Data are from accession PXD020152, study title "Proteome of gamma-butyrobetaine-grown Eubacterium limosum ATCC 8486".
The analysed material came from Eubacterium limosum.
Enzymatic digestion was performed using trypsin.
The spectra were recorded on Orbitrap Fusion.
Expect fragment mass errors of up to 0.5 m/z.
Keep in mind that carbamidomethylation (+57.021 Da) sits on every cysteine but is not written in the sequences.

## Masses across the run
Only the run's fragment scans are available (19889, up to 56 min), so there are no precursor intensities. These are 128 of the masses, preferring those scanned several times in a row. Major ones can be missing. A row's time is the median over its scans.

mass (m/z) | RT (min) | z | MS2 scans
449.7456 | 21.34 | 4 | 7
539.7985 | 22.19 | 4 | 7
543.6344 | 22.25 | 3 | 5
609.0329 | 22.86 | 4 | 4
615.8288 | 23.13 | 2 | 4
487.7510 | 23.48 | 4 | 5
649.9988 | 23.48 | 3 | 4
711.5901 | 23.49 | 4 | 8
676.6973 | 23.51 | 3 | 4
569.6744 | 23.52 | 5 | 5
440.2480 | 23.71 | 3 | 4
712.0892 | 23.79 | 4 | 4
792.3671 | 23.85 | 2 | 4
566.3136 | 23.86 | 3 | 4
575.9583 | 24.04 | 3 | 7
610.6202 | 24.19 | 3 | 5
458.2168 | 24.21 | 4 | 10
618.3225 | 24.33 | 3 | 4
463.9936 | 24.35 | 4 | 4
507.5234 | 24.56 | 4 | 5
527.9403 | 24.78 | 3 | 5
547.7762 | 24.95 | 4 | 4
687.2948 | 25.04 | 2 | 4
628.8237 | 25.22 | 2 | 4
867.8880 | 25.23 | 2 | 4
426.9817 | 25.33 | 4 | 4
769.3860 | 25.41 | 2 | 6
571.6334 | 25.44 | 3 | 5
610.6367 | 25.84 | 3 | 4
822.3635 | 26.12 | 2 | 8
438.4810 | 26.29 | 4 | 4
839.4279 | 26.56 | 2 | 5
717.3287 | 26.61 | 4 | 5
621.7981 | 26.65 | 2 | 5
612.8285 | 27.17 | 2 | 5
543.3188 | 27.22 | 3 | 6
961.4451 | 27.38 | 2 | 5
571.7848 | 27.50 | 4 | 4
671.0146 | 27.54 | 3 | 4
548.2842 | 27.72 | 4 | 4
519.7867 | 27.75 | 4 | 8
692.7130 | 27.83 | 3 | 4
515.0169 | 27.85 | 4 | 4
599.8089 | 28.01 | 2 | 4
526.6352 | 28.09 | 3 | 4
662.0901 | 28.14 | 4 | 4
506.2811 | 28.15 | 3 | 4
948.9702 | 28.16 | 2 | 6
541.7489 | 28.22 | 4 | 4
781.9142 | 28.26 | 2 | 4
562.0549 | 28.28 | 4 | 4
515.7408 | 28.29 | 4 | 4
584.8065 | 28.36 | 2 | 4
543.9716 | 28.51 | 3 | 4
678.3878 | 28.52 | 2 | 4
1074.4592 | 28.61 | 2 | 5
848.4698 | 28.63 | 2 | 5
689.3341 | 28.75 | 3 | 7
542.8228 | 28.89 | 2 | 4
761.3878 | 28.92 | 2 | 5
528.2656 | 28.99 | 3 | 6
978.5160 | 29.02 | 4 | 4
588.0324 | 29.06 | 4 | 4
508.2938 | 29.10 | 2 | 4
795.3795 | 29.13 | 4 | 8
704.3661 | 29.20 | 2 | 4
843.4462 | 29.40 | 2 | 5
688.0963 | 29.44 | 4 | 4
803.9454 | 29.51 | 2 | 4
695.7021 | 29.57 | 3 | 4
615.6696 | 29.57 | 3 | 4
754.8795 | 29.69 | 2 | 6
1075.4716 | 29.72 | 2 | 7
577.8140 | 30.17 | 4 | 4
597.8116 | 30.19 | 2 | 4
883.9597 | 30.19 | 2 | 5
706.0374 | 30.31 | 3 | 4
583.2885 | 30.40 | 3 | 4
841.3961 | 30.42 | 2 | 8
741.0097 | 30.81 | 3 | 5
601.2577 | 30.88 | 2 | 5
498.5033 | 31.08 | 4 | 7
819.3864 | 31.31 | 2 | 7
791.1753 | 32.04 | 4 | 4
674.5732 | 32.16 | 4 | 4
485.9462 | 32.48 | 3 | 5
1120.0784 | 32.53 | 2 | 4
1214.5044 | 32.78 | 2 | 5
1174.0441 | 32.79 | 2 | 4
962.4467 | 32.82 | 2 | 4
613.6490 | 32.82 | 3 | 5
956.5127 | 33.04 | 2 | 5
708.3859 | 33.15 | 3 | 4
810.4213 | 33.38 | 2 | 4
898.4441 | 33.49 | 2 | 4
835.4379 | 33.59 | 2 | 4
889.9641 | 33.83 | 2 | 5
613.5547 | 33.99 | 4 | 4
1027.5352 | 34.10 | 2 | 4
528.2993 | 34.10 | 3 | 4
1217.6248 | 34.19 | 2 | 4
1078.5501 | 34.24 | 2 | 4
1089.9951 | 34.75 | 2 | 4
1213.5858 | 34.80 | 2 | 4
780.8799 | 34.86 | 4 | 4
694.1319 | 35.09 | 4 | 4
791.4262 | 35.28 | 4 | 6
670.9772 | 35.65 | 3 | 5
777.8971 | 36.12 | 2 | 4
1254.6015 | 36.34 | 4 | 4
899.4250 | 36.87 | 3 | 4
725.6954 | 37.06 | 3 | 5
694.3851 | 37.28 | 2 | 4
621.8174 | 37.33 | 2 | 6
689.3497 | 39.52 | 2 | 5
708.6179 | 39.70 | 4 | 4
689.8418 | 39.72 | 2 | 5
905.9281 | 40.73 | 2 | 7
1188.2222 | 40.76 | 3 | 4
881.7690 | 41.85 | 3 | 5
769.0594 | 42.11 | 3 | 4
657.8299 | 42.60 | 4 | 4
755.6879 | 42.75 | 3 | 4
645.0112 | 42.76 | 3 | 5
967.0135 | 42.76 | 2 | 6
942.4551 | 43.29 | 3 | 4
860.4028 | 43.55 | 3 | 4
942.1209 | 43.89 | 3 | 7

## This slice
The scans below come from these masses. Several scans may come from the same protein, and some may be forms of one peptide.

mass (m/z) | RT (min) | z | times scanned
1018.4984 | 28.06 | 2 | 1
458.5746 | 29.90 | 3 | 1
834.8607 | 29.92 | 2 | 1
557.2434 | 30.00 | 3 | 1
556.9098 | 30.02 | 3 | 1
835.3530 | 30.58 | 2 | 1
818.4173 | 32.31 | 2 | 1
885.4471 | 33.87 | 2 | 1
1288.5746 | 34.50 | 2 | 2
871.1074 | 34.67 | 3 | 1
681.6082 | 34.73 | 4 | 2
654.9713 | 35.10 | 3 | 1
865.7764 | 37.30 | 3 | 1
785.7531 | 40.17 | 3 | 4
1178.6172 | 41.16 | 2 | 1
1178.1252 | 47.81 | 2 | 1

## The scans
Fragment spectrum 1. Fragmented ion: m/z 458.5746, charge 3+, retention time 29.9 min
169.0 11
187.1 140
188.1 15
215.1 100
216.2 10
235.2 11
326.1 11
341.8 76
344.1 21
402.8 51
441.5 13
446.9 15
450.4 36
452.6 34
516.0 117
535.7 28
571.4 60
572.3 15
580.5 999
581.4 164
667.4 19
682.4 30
Match: DVELLHEYSLR
Probability: 0.99
Ions assigned:
a2 187.1
b2 215.1
b3 344.1
y6++ 402.8
y7-H2O++ 450.4
precursor-H2O+++ 452.6
y8++ 516.0
y9-H2O++ 571.4
y9++ 580.5
y5 667.4

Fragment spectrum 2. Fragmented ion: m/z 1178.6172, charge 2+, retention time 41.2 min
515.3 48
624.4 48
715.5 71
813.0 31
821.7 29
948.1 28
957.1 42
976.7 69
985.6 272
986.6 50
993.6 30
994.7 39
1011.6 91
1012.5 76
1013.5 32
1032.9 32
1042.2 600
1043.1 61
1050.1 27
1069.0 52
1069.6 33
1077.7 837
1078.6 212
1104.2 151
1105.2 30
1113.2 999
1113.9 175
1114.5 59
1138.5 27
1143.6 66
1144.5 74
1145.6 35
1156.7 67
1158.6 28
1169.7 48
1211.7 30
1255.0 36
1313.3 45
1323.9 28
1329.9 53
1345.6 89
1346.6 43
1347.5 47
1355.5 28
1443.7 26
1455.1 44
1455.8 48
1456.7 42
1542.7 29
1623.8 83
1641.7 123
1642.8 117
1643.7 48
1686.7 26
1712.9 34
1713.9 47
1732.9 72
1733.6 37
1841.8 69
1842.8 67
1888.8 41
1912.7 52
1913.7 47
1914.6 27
Match: IIGAIGVSGGSVAEDESVAQ(deam)AGLAAL
Probability: 0.85
Ions assigned:
y6 515.3
b7 624.4
y8 715.5
b12-H2O 993.6
b12 1011.6
precursor-H2O++ 1169.7
b14 1211.7
y14 1345.6
y14 isotope 1346.6
b16 1455.8
b16 isotope 1456.7
b17 1542.7
b18-H2O 1623.8
b18 1641.7
b18 isotope 1642.8
b19 1712.9
y19 1732.9
b20 1841.8
b20 isotope 1842.8
y21 1888.8

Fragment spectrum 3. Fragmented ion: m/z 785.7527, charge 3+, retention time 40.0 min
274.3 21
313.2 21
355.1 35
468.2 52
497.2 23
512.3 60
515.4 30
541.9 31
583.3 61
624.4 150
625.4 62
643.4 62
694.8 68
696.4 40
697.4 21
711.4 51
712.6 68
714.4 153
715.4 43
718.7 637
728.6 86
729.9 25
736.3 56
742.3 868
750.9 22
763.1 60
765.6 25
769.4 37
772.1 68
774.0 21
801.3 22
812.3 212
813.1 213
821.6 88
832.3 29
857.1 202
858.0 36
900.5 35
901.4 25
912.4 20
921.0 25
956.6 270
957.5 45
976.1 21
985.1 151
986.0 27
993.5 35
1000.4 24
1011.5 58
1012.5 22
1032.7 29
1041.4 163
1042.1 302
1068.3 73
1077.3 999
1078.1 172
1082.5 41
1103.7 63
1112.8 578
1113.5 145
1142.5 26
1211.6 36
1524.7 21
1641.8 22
Compared with scan 2, the neutral mass is about 0.98 Da lighter. The peaks in common include that scan's b7, b14, b18 and y6.
Match: IIGAIGVSGGSVAEDESVAQAGLAAL
Probability: 0.90
Ions assigned:
y3 274.3
b4 355.1
b5 468.2
y6 515.4
b13++ 541.9
b7 624.4
y7 643.4
y8-H2O 696.4
b8 711.4
y8 714.4
y8 isotope 715.4
b16++ 728.6
b17++ 772.1
b18-H2O++ 812.3
b18++ 821.6
b19++ 857.1
y10 900.5
y10 isotope 901.4
b11 912.4
b20++ 921.0
b21++ 956.6
b22-H2O++ 976.1
b22++ 985.1
b12-H2O 993.5
b23-H2O++ 1032.7
b23++ 1041.4
b24++ 1077.3
b13 1082.5
b25-H2O++ 1103.7
b25++ 1112.8
b14 1211.6
b18 1641.8

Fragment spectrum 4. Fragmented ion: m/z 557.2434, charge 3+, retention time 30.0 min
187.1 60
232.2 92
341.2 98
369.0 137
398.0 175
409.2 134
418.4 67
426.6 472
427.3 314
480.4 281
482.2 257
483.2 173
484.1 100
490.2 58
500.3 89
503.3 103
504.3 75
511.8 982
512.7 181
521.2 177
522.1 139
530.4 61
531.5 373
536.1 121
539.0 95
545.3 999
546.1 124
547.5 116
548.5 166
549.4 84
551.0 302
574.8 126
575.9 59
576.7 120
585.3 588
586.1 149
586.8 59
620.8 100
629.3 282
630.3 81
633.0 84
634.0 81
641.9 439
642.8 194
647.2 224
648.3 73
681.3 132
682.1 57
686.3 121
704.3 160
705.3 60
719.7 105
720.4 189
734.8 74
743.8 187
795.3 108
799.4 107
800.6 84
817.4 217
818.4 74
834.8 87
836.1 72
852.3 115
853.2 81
Match: EAGELFGLGNCCEGR at M+1
Probability: 0.99
Ions assigned:
y2 232.2
b4-H2O 369.0
b8++ 409.2
y7++ 426.6
b5-H2O 482.2
b5 500.3
y9++ 511.8
y4 521.2
precursor-H2O+++ 551.0
b11++ 574.8
y10++ 585.3
b6-H2O 629.3
b6-H2O isotope 630.3
y11++ 641.9
b6 647.2
b6 isotope 648.3
y5 681.3
y5 isotope 682.1
b7 704.3
b7 isotope 705.3
y13++ 734.8
y6 795.3
b8 817.4
b8 isotope 818.4
y7 852.3
y7 isotope 853.2

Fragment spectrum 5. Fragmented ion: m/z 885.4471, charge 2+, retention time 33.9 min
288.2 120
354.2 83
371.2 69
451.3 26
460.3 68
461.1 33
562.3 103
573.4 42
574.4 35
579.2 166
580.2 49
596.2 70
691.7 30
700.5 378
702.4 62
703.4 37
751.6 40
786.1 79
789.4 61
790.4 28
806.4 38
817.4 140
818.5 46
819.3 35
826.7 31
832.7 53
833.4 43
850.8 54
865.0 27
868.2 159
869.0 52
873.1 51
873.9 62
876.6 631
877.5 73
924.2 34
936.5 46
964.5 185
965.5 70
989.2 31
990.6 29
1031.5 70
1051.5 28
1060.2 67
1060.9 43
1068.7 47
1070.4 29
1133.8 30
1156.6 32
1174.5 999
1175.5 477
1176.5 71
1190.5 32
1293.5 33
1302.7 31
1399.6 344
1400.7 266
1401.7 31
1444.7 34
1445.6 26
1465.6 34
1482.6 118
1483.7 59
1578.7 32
Match: QAGNPQPIFDEIGDLR
Probability: 0.99
Ions assigned:
y2 288.2
b4-NH3 354.2
b4 371.2
b5-NH3 451.3
y4 460.3
y5 573.4
b6-NH3 579.2
b6-NH3 isotope 580.2
b6 596.2
y12++ 700.5
y6 702.4
y6 isotope 703.4
b8-NH3 789.4
b8-NH3 isotope 790.4
b8 806.4
y7 817.4
y7 isotope 818.5
precursor-H2O++ 876.6
b9-NH3 936.5
y8 964.5
y8 isotope 965.5
b10-NH3 1051.5
y10-H2O 1156.6
y10 1174.5
y10 isotope 1175.5
b12-NH3 1293.5
y11 1302.7
y12 1399.6
y12 isotope 1400.7
b14-NH3 1465.6
b14 1482.6
b14 isotope 1483.7
b15-NH3 1578.7

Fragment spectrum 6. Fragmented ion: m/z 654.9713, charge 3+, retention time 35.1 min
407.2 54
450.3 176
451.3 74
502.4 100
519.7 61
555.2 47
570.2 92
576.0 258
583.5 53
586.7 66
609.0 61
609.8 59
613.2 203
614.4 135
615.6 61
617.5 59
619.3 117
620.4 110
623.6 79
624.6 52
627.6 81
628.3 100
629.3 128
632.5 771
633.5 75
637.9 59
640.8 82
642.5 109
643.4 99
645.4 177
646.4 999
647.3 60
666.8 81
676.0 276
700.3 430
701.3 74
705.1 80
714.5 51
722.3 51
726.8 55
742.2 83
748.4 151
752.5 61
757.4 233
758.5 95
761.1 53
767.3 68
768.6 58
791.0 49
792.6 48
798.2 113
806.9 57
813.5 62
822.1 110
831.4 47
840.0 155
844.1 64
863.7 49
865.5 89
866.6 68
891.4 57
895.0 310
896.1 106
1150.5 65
Match: RPDFAGDEDFLSYFQR
Probability: 0.90
Ions assigned:
y3 450.3
y3 isotope 451.3
b9++ 502.4
b5-NH3 570.2
b10++ 576.0
y4 613.2
b11++ 632.5
b12-H2O++ 666.8
b12++ 676.0
y5 700.3
y5 isotope 701.3
b7-NH3 742.2
b13-H2O++ 748.4
b13++ 757.4
y13++ 798.2
y6 813.5
b14-H2O++ 822.1
b15++ 895.0
b10 1150.5

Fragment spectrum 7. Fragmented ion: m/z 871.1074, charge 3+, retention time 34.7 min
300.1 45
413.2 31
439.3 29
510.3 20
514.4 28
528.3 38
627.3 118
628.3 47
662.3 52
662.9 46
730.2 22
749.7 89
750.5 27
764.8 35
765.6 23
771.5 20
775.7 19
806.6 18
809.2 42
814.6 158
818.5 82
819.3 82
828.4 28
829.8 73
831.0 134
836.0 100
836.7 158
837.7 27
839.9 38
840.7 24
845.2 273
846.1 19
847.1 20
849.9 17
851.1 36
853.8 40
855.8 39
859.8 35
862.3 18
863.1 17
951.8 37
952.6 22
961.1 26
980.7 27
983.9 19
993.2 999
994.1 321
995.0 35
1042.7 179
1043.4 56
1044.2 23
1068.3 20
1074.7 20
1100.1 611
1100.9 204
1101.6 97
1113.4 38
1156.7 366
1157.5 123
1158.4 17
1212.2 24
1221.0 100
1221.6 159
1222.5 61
Match: AVEIDVPMVIAVCDM(ox)GGNTVLVHR
Probability: 0.45
Alternative assignments: AVEIDVPM(ox)VIAVCDMGGNTVLVHR (0.45)
The site of the modification is ambiguous.
Ions assigned under the best match:
b3 300.1
b4 413.2
b5 528.3
b6 627.3
b6 isotope 628.3
y22+++ 814.6
y18++ 993.2
y19++ 1042.7
y20++ 1100.1
y21++ 1156.7
y22++ 1221.0

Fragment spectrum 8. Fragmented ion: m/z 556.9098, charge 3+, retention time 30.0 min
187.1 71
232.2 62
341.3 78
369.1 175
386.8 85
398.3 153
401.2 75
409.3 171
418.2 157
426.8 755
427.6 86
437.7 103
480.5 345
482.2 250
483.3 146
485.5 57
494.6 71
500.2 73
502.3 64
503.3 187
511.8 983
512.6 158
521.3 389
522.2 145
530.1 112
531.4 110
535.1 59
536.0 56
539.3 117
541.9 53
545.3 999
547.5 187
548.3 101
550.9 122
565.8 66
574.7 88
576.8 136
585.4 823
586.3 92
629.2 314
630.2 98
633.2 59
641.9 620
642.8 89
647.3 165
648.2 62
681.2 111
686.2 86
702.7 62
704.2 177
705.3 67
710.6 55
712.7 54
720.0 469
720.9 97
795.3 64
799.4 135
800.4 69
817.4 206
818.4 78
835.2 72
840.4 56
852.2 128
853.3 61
Match: EAGELFGLGNCCEGR
Probability: 0.99
Ions assigned:
y2 232.2
y5++ 341.3
b4-H2O 369.1
y6++ 398.3
b8++ 409.3
y7++ 426.8
b9++ 437.7
b5-H2O 482.2
b10++ 494.6
b5 500.2
y9++ 511.8
y4 521.3
y4 isotope 522.2
precursor-H2O+++ 550.9
b11-H2O++ 565.8
b11++ 574.7
y10++ 585.4
b6-H2O 629.2
b6-H2O isotope 630.2
y11++ 641.9
b6 647.3
b6 isotope 648.2
y5 681.2
b7-H2O 686.2
b7 704.2
b7 isotope 705.3
y6 795.3
b8-H2O 799.4
b8-H2O isotope 800.4
b8 817.4
b8 isotope 818.4
y7-NH3 835.2
y7 852.2
y7 isotope 853.3

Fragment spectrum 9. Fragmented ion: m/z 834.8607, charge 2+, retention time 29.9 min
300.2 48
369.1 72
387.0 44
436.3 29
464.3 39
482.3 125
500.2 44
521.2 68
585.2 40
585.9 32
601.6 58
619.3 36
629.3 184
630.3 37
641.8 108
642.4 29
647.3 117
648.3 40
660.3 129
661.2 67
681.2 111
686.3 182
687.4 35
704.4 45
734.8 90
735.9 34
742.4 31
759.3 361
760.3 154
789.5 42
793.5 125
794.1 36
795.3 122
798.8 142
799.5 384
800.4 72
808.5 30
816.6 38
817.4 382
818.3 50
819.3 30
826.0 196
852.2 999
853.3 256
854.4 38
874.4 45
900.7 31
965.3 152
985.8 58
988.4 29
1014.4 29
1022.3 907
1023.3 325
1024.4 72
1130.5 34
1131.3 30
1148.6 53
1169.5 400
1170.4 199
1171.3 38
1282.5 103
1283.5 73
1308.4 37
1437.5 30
Same neutral mass as scan 8, in a different charge state and at about the same time. The peaks in common include scan 8's b7, b8, y4, y5, y6, y7, y10++ and y11++.
Match: EAGELFGLGNCCEGR
Probability: 0.99
Ions assigned:
b4-H2O 369.1
b4 387.0
b5-H2O 482.3
b5 500.2
y4 521.2
y10++ 585.2
a6 619.3
b6-H2O 629.3
b6-H2O isotope 630.3
y11++ 641.8
b6 647.3
b6 isotope 648.3
y5 681.2
b7-H2O 686.3
b7-H2O isotope 687.4
b7 704.4
y13++ 734.8
a8 789.5
y6 795.3
b8 817.4
b8 isotope 818.3
precursor-H2O++ 826.0
y7 852.2
y7 isotope 853.3
b9 874.4
y8 965.3
b10 988.4
y9 1022.3
y9 isotope 1023.3
b11-H2O 1130.5
b11-H2O isotope 1131.3
b11 1148.6
y10 1169.5
y10 isotope 1170.4
y11 1282.5
y11 isotope 1283.5
b12 1308.4
b13 1437.5

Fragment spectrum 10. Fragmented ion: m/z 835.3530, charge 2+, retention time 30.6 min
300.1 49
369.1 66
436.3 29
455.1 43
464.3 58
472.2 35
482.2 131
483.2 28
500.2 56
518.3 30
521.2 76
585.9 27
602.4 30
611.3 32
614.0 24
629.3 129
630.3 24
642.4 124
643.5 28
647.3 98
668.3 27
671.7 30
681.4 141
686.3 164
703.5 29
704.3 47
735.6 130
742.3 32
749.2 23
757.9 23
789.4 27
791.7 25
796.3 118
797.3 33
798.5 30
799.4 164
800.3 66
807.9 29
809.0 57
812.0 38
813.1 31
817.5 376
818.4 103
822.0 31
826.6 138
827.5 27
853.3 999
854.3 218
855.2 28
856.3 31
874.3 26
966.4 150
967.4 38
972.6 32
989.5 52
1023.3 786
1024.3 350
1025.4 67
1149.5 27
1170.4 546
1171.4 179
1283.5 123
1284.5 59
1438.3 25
Compared with scan 8, this peptide measures about 0.98 Da heavier. Recurring here: scan 8's b5, b6, b7, b8, y4, y5 and y10++.
Match: EAGELFGLGN(deam)CCEGR
Probability: 0.99
Ions assigned:
b4-H2O 369.1
a5 472.2
b5-H2O 482.2
b5-H2O isotope 483.2
b5 500.2
y4 521.2
y10++ 585.9
b6-H2O 629.3
y11++ 642.4
b6 647.3
y5 681.4
b7-H2O 686.3
b7 704.3
y13++ 735.6
a8 789.4
y6 796.3
y6 isotope 797.3
b8-H2O 799.4
b8-H2O isotope 800.3
b8 817.5
b8 isotope 818.4
precursor-H2O++ 826.6
y7 853.3
y7 isotope 854.3
b9 874.3
y8 966.4
y8 isotope 967.4
b10 989.5
y9 1023.3
y9 isotope 1024.3
b11 1149.5
y10 1170.4
y10 isotope 1171.4
y11 1283.5
y11 isotope 1284.5

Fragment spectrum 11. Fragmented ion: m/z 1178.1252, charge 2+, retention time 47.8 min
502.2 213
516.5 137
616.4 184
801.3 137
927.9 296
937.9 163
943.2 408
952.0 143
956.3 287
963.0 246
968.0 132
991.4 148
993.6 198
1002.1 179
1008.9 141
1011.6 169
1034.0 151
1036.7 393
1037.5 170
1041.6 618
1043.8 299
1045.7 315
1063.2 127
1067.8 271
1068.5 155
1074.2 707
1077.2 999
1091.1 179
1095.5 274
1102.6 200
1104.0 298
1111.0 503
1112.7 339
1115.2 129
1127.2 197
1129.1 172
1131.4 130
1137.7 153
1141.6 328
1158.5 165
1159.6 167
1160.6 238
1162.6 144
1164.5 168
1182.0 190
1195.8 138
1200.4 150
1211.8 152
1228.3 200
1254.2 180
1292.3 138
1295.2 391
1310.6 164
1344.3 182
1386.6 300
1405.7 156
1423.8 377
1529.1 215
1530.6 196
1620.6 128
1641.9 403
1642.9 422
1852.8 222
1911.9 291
Against scan 2, the neutral mass is about 0.98 Da lighter. Recurring here: that scan's b12, b14 and b18.
Match: IIGAIGVSGGSVAEDESVAQAGLAAL
Probability: 0.60
Ions assigned:
b12-H2O 993.6
b12 1011.6
b14 1211.8
y16 1530.6
b18 1641.9
b18 isotope 1642.9
b21 1911.9

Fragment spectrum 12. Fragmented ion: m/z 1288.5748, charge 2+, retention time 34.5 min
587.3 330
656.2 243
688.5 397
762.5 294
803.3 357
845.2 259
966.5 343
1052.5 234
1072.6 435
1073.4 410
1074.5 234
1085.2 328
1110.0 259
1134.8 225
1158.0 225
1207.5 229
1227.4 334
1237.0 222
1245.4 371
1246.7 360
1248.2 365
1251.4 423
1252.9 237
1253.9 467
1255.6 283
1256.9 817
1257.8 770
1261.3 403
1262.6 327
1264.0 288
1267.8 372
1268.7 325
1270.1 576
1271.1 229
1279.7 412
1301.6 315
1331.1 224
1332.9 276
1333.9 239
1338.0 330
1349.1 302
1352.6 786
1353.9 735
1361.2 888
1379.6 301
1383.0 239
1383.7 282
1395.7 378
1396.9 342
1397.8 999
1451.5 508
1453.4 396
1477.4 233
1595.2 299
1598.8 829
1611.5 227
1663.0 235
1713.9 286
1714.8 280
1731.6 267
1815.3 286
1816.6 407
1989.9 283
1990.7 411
Match: LMDTSDVTDFVNNSAYDTPDLDK
Probability: 0.90
Ions assigned:
y5 587.3
y6 688.5
b7 762.5
y7 803.3
y8 966.5
precursor-H2O++ 1279.7
y12 1352.6
y13 1451.5
y14 1598.8
y15 1713.9
y15 isotope 1714.8
b18 1989.9

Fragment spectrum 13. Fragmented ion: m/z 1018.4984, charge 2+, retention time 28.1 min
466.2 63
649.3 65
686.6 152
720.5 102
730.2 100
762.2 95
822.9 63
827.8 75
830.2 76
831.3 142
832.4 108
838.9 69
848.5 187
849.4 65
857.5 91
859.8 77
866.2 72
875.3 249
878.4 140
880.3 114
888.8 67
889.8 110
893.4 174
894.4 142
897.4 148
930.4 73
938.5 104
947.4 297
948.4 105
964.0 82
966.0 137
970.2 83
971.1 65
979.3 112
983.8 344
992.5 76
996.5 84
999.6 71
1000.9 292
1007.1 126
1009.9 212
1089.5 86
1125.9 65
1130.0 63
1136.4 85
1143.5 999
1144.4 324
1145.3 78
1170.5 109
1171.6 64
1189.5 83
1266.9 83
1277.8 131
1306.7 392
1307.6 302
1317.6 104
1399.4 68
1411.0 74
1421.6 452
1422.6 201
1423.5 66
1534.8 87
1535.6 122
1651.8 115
Match: IEGTTIDYPVVQTDNNEK
Probability: 0.90
Ions assigned:
b7 730.2
y7-H2O 830.2
y7-NH3 831.3
y7 848.5
y7 isotope 849.4
b8-H2O 875.3
b8 893.4
y16++ 897.4
y8-NH3 930.4
y8 947.4
y8 isotope 948.4
b10 1089.5
y10 1143.5
y10 isotope 1144.4
y11 1306.7
y11 isotope 1307.6
y12 1421.6
y12 isotope 1422.6
y13 1534.8

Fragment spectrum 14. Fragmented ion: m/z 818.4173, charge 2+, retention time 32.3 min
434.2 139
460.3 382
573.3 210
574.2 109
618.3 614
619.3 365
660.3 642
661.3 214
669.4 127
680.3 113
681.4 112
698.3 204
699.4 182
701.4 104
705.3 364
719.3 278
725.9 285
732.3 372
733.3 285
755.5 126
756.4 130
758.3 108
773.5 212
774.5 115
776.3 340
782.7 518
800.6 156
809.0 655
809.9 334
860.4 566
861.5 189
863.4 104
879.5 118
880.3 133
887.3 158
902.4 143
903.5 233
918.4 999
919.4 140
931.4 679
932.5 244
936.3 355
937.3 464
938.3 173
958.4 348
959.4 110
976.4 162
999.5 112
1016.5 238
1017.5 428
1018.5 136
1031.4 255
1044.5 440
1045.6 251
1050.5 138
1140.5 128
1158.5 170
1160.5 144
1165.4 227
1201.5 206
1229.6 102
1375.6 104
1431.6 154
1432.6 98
Match: M(ox)EDSLLASISIAQNK
Probability: 0.99
Ions assigned:
y4 460.3
y5 573.3
y6 660.3
y6 isotope 661.3
y13++ 680.3
b6 705.3
y7-NH3 756.4
b7-H2O 758.3
y7 773.5
y7 isotope 774.5
b7 776.3
y8 860.4
y8 isotope 861.5
b8 863.4
y9 931.4
y9 isotope 932.5
b9-H2O 958.4
b9-H2O isotope 959.4
b9 976.4
y10 1044.5
y10 isotope 1045.6
b11-H2O 1158.5
b12-H2O 1229.6
b13 1375.6

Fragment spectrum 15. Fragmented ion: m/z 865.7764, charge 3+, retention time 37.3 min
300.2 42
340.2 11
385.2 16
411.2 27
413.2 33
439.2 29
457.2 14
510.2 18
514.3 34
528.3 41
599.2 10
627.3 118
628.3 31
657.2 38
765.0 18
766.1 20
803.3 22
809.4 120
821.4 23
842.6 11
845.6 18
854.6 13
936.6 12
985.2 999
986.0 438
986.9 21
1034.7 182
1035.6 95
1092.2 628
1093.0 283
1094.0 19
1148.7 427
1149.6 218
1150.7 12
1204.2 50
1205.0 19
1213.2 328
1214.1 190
Match: AVEIDVPMVIAVCDMGGNTVLVHR
Probability: 0.90
Ions assigned:
b3 300.2
y3 411.2
b4 413.2
b5 528.3
b6 627.3
b6 isotope 628.3
y18+++ 657.2
y22+++ 809.4
y18++ 985.2
y19++ 1034.7
y20++ 1092.2
y21++ 1148.7
y22-H2O++ 1204.2
y22++ 1213.2

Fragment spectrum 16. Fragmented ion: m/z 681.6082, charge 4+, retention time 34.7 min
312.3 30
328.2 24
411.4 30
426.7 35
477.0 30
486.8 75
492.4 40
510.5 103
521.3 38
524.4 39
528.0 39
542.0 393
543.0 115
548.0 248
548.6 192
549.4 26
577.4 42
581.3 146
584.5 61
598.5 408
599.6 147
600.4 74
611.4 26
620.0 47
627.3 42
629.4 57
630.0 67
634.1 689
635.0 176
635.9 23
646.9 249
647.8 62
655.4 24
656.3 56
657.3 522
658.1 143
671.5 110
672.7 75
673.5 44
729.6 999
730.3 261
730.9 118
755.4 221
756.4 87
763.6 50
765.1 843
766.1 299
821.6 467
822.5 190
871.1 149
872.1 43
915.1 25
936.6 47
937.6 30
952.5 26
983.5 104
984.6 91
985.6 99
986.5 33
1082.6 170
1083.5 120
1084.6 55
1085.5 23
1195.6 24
Against scan 15, this peptide measures about 128.10 Da heavier. The peaks in common include that scan's y18+++. Moved by the same mass: that scan's b5 to 656.3 (b6 here), b6 to 755.4 (b7 here).
Match: KAVEIDVPMVIAVCDMGGNTVLVHR
Probability: 0.99
Ions assigned:
b8++ 426.7
y14+++ 510.5
b10++ 542.0
y15+++ 548.0
y16+++ 581.3
b11++ 598.5
b12++ 634.1
b6 656.3
y18+++ 657.3
y13++ 729.6
b7 755.4
b7 isotope 756.4
b14++ 763.6
y14++ 765.1
y15++ 821.6
y16++ 871.1
b17++ 915.1
y17++ 936.6
y9 952.5
b9 983.5
b10 1082.6
b11 1195.6

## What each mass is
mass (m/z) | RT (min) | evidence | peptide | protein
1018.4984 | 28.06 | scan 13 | IEGTTIDYPVVQTDNNEK | srtB
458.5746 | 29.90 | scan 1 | DVELLHEYSLR | mtpB
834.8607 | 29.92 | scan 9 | EAGELFGLGNCCEGR | DNA polymerase III subunit delta (A0AAC9QWA2)
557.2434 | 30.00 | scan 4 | EAGELFGLGNCCEGR at M+1 | DNA polymerase III subunit delta (A0AAC9QWA2)
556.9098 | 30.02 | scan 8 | EAGELFGLGNCCEGR | DNA polymerase III subunit delta (A0AAC9QWA2)
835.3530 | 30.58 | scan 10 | EAGELFGLGN(deam)CCEGR | DNA polymerase III subunit delta (A0AAC9QWA2)
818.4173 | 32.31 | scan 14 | M(ox)EDSLLASISIAQNK | DNA polymerase III subunit delta (A0AAC9QWA2)
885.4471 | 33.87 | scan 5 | QAGNPQPIFDEIGDLR | mtpB
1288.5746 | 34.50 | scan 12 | LMDTSDVTDFVNNSAYDTPDLDK | mtpB
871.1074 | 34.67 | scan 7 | AVEIDVPMVIAVCDM(ox)GGNTVLVHR (site uncertain) | DNA polymerase III subunit delta (A0AAC9QWA2)
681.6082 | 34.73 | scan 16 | KAVEIDVPMVIAVCDMGGNTVLVHR | DNA polymerase III subunit delta (A0AAC9QWA2)
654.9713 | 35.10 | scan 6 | RPDFAGDEDFLSYFQR | srtB
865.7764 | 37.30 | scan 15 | AVEIDVPMVIAVCDMGGNTVLVHR | DNA polymerase III subunit delta (A0AAC9QWA2)
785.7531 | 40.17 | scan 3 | IIGAIGVSGGSVAEDESVAQAGLAAL | DNA polymerase III subunit delta (A0AAC9QWA2)
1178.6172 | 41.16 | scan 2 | IIGAIGVSGGSVAEDESVAQ(deam)AGLAAL | DNA polymerase III subunit delta (A0AAC9QWA2)
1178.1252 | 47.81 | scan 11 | IIGAIGVSGGSVAEDESVAQAGLAAL (uncertain) | DNA polymerase III subunit delta (A0AAC9QWA2), if the peptide is right

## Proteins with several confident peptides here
- Scans 1, 5 and 12: 3 peptides of Proline betaine:corrinoid methyltransferase (mtpB, P0DX09). These scans cover residues 16-26, 123-145 and 433-448 of its 485 residues.
- Scans 2, 3, 4, 7, 8, 9, 10, 14, 15 and 16: 5 peptides of DNA polymerase III subunit delta (B2M23_15980, A0AAC9QWA2). These scans cover residues 21-60, 80-94 and 110-135 of its 135 residues. Scan 11 may belong here too.
- Scans 6 and 13: 2 peptides of Class B sortase (srtB, A0ABT5UJE3). These scans cover residues 80-97 and 190-205 of its 247 residues.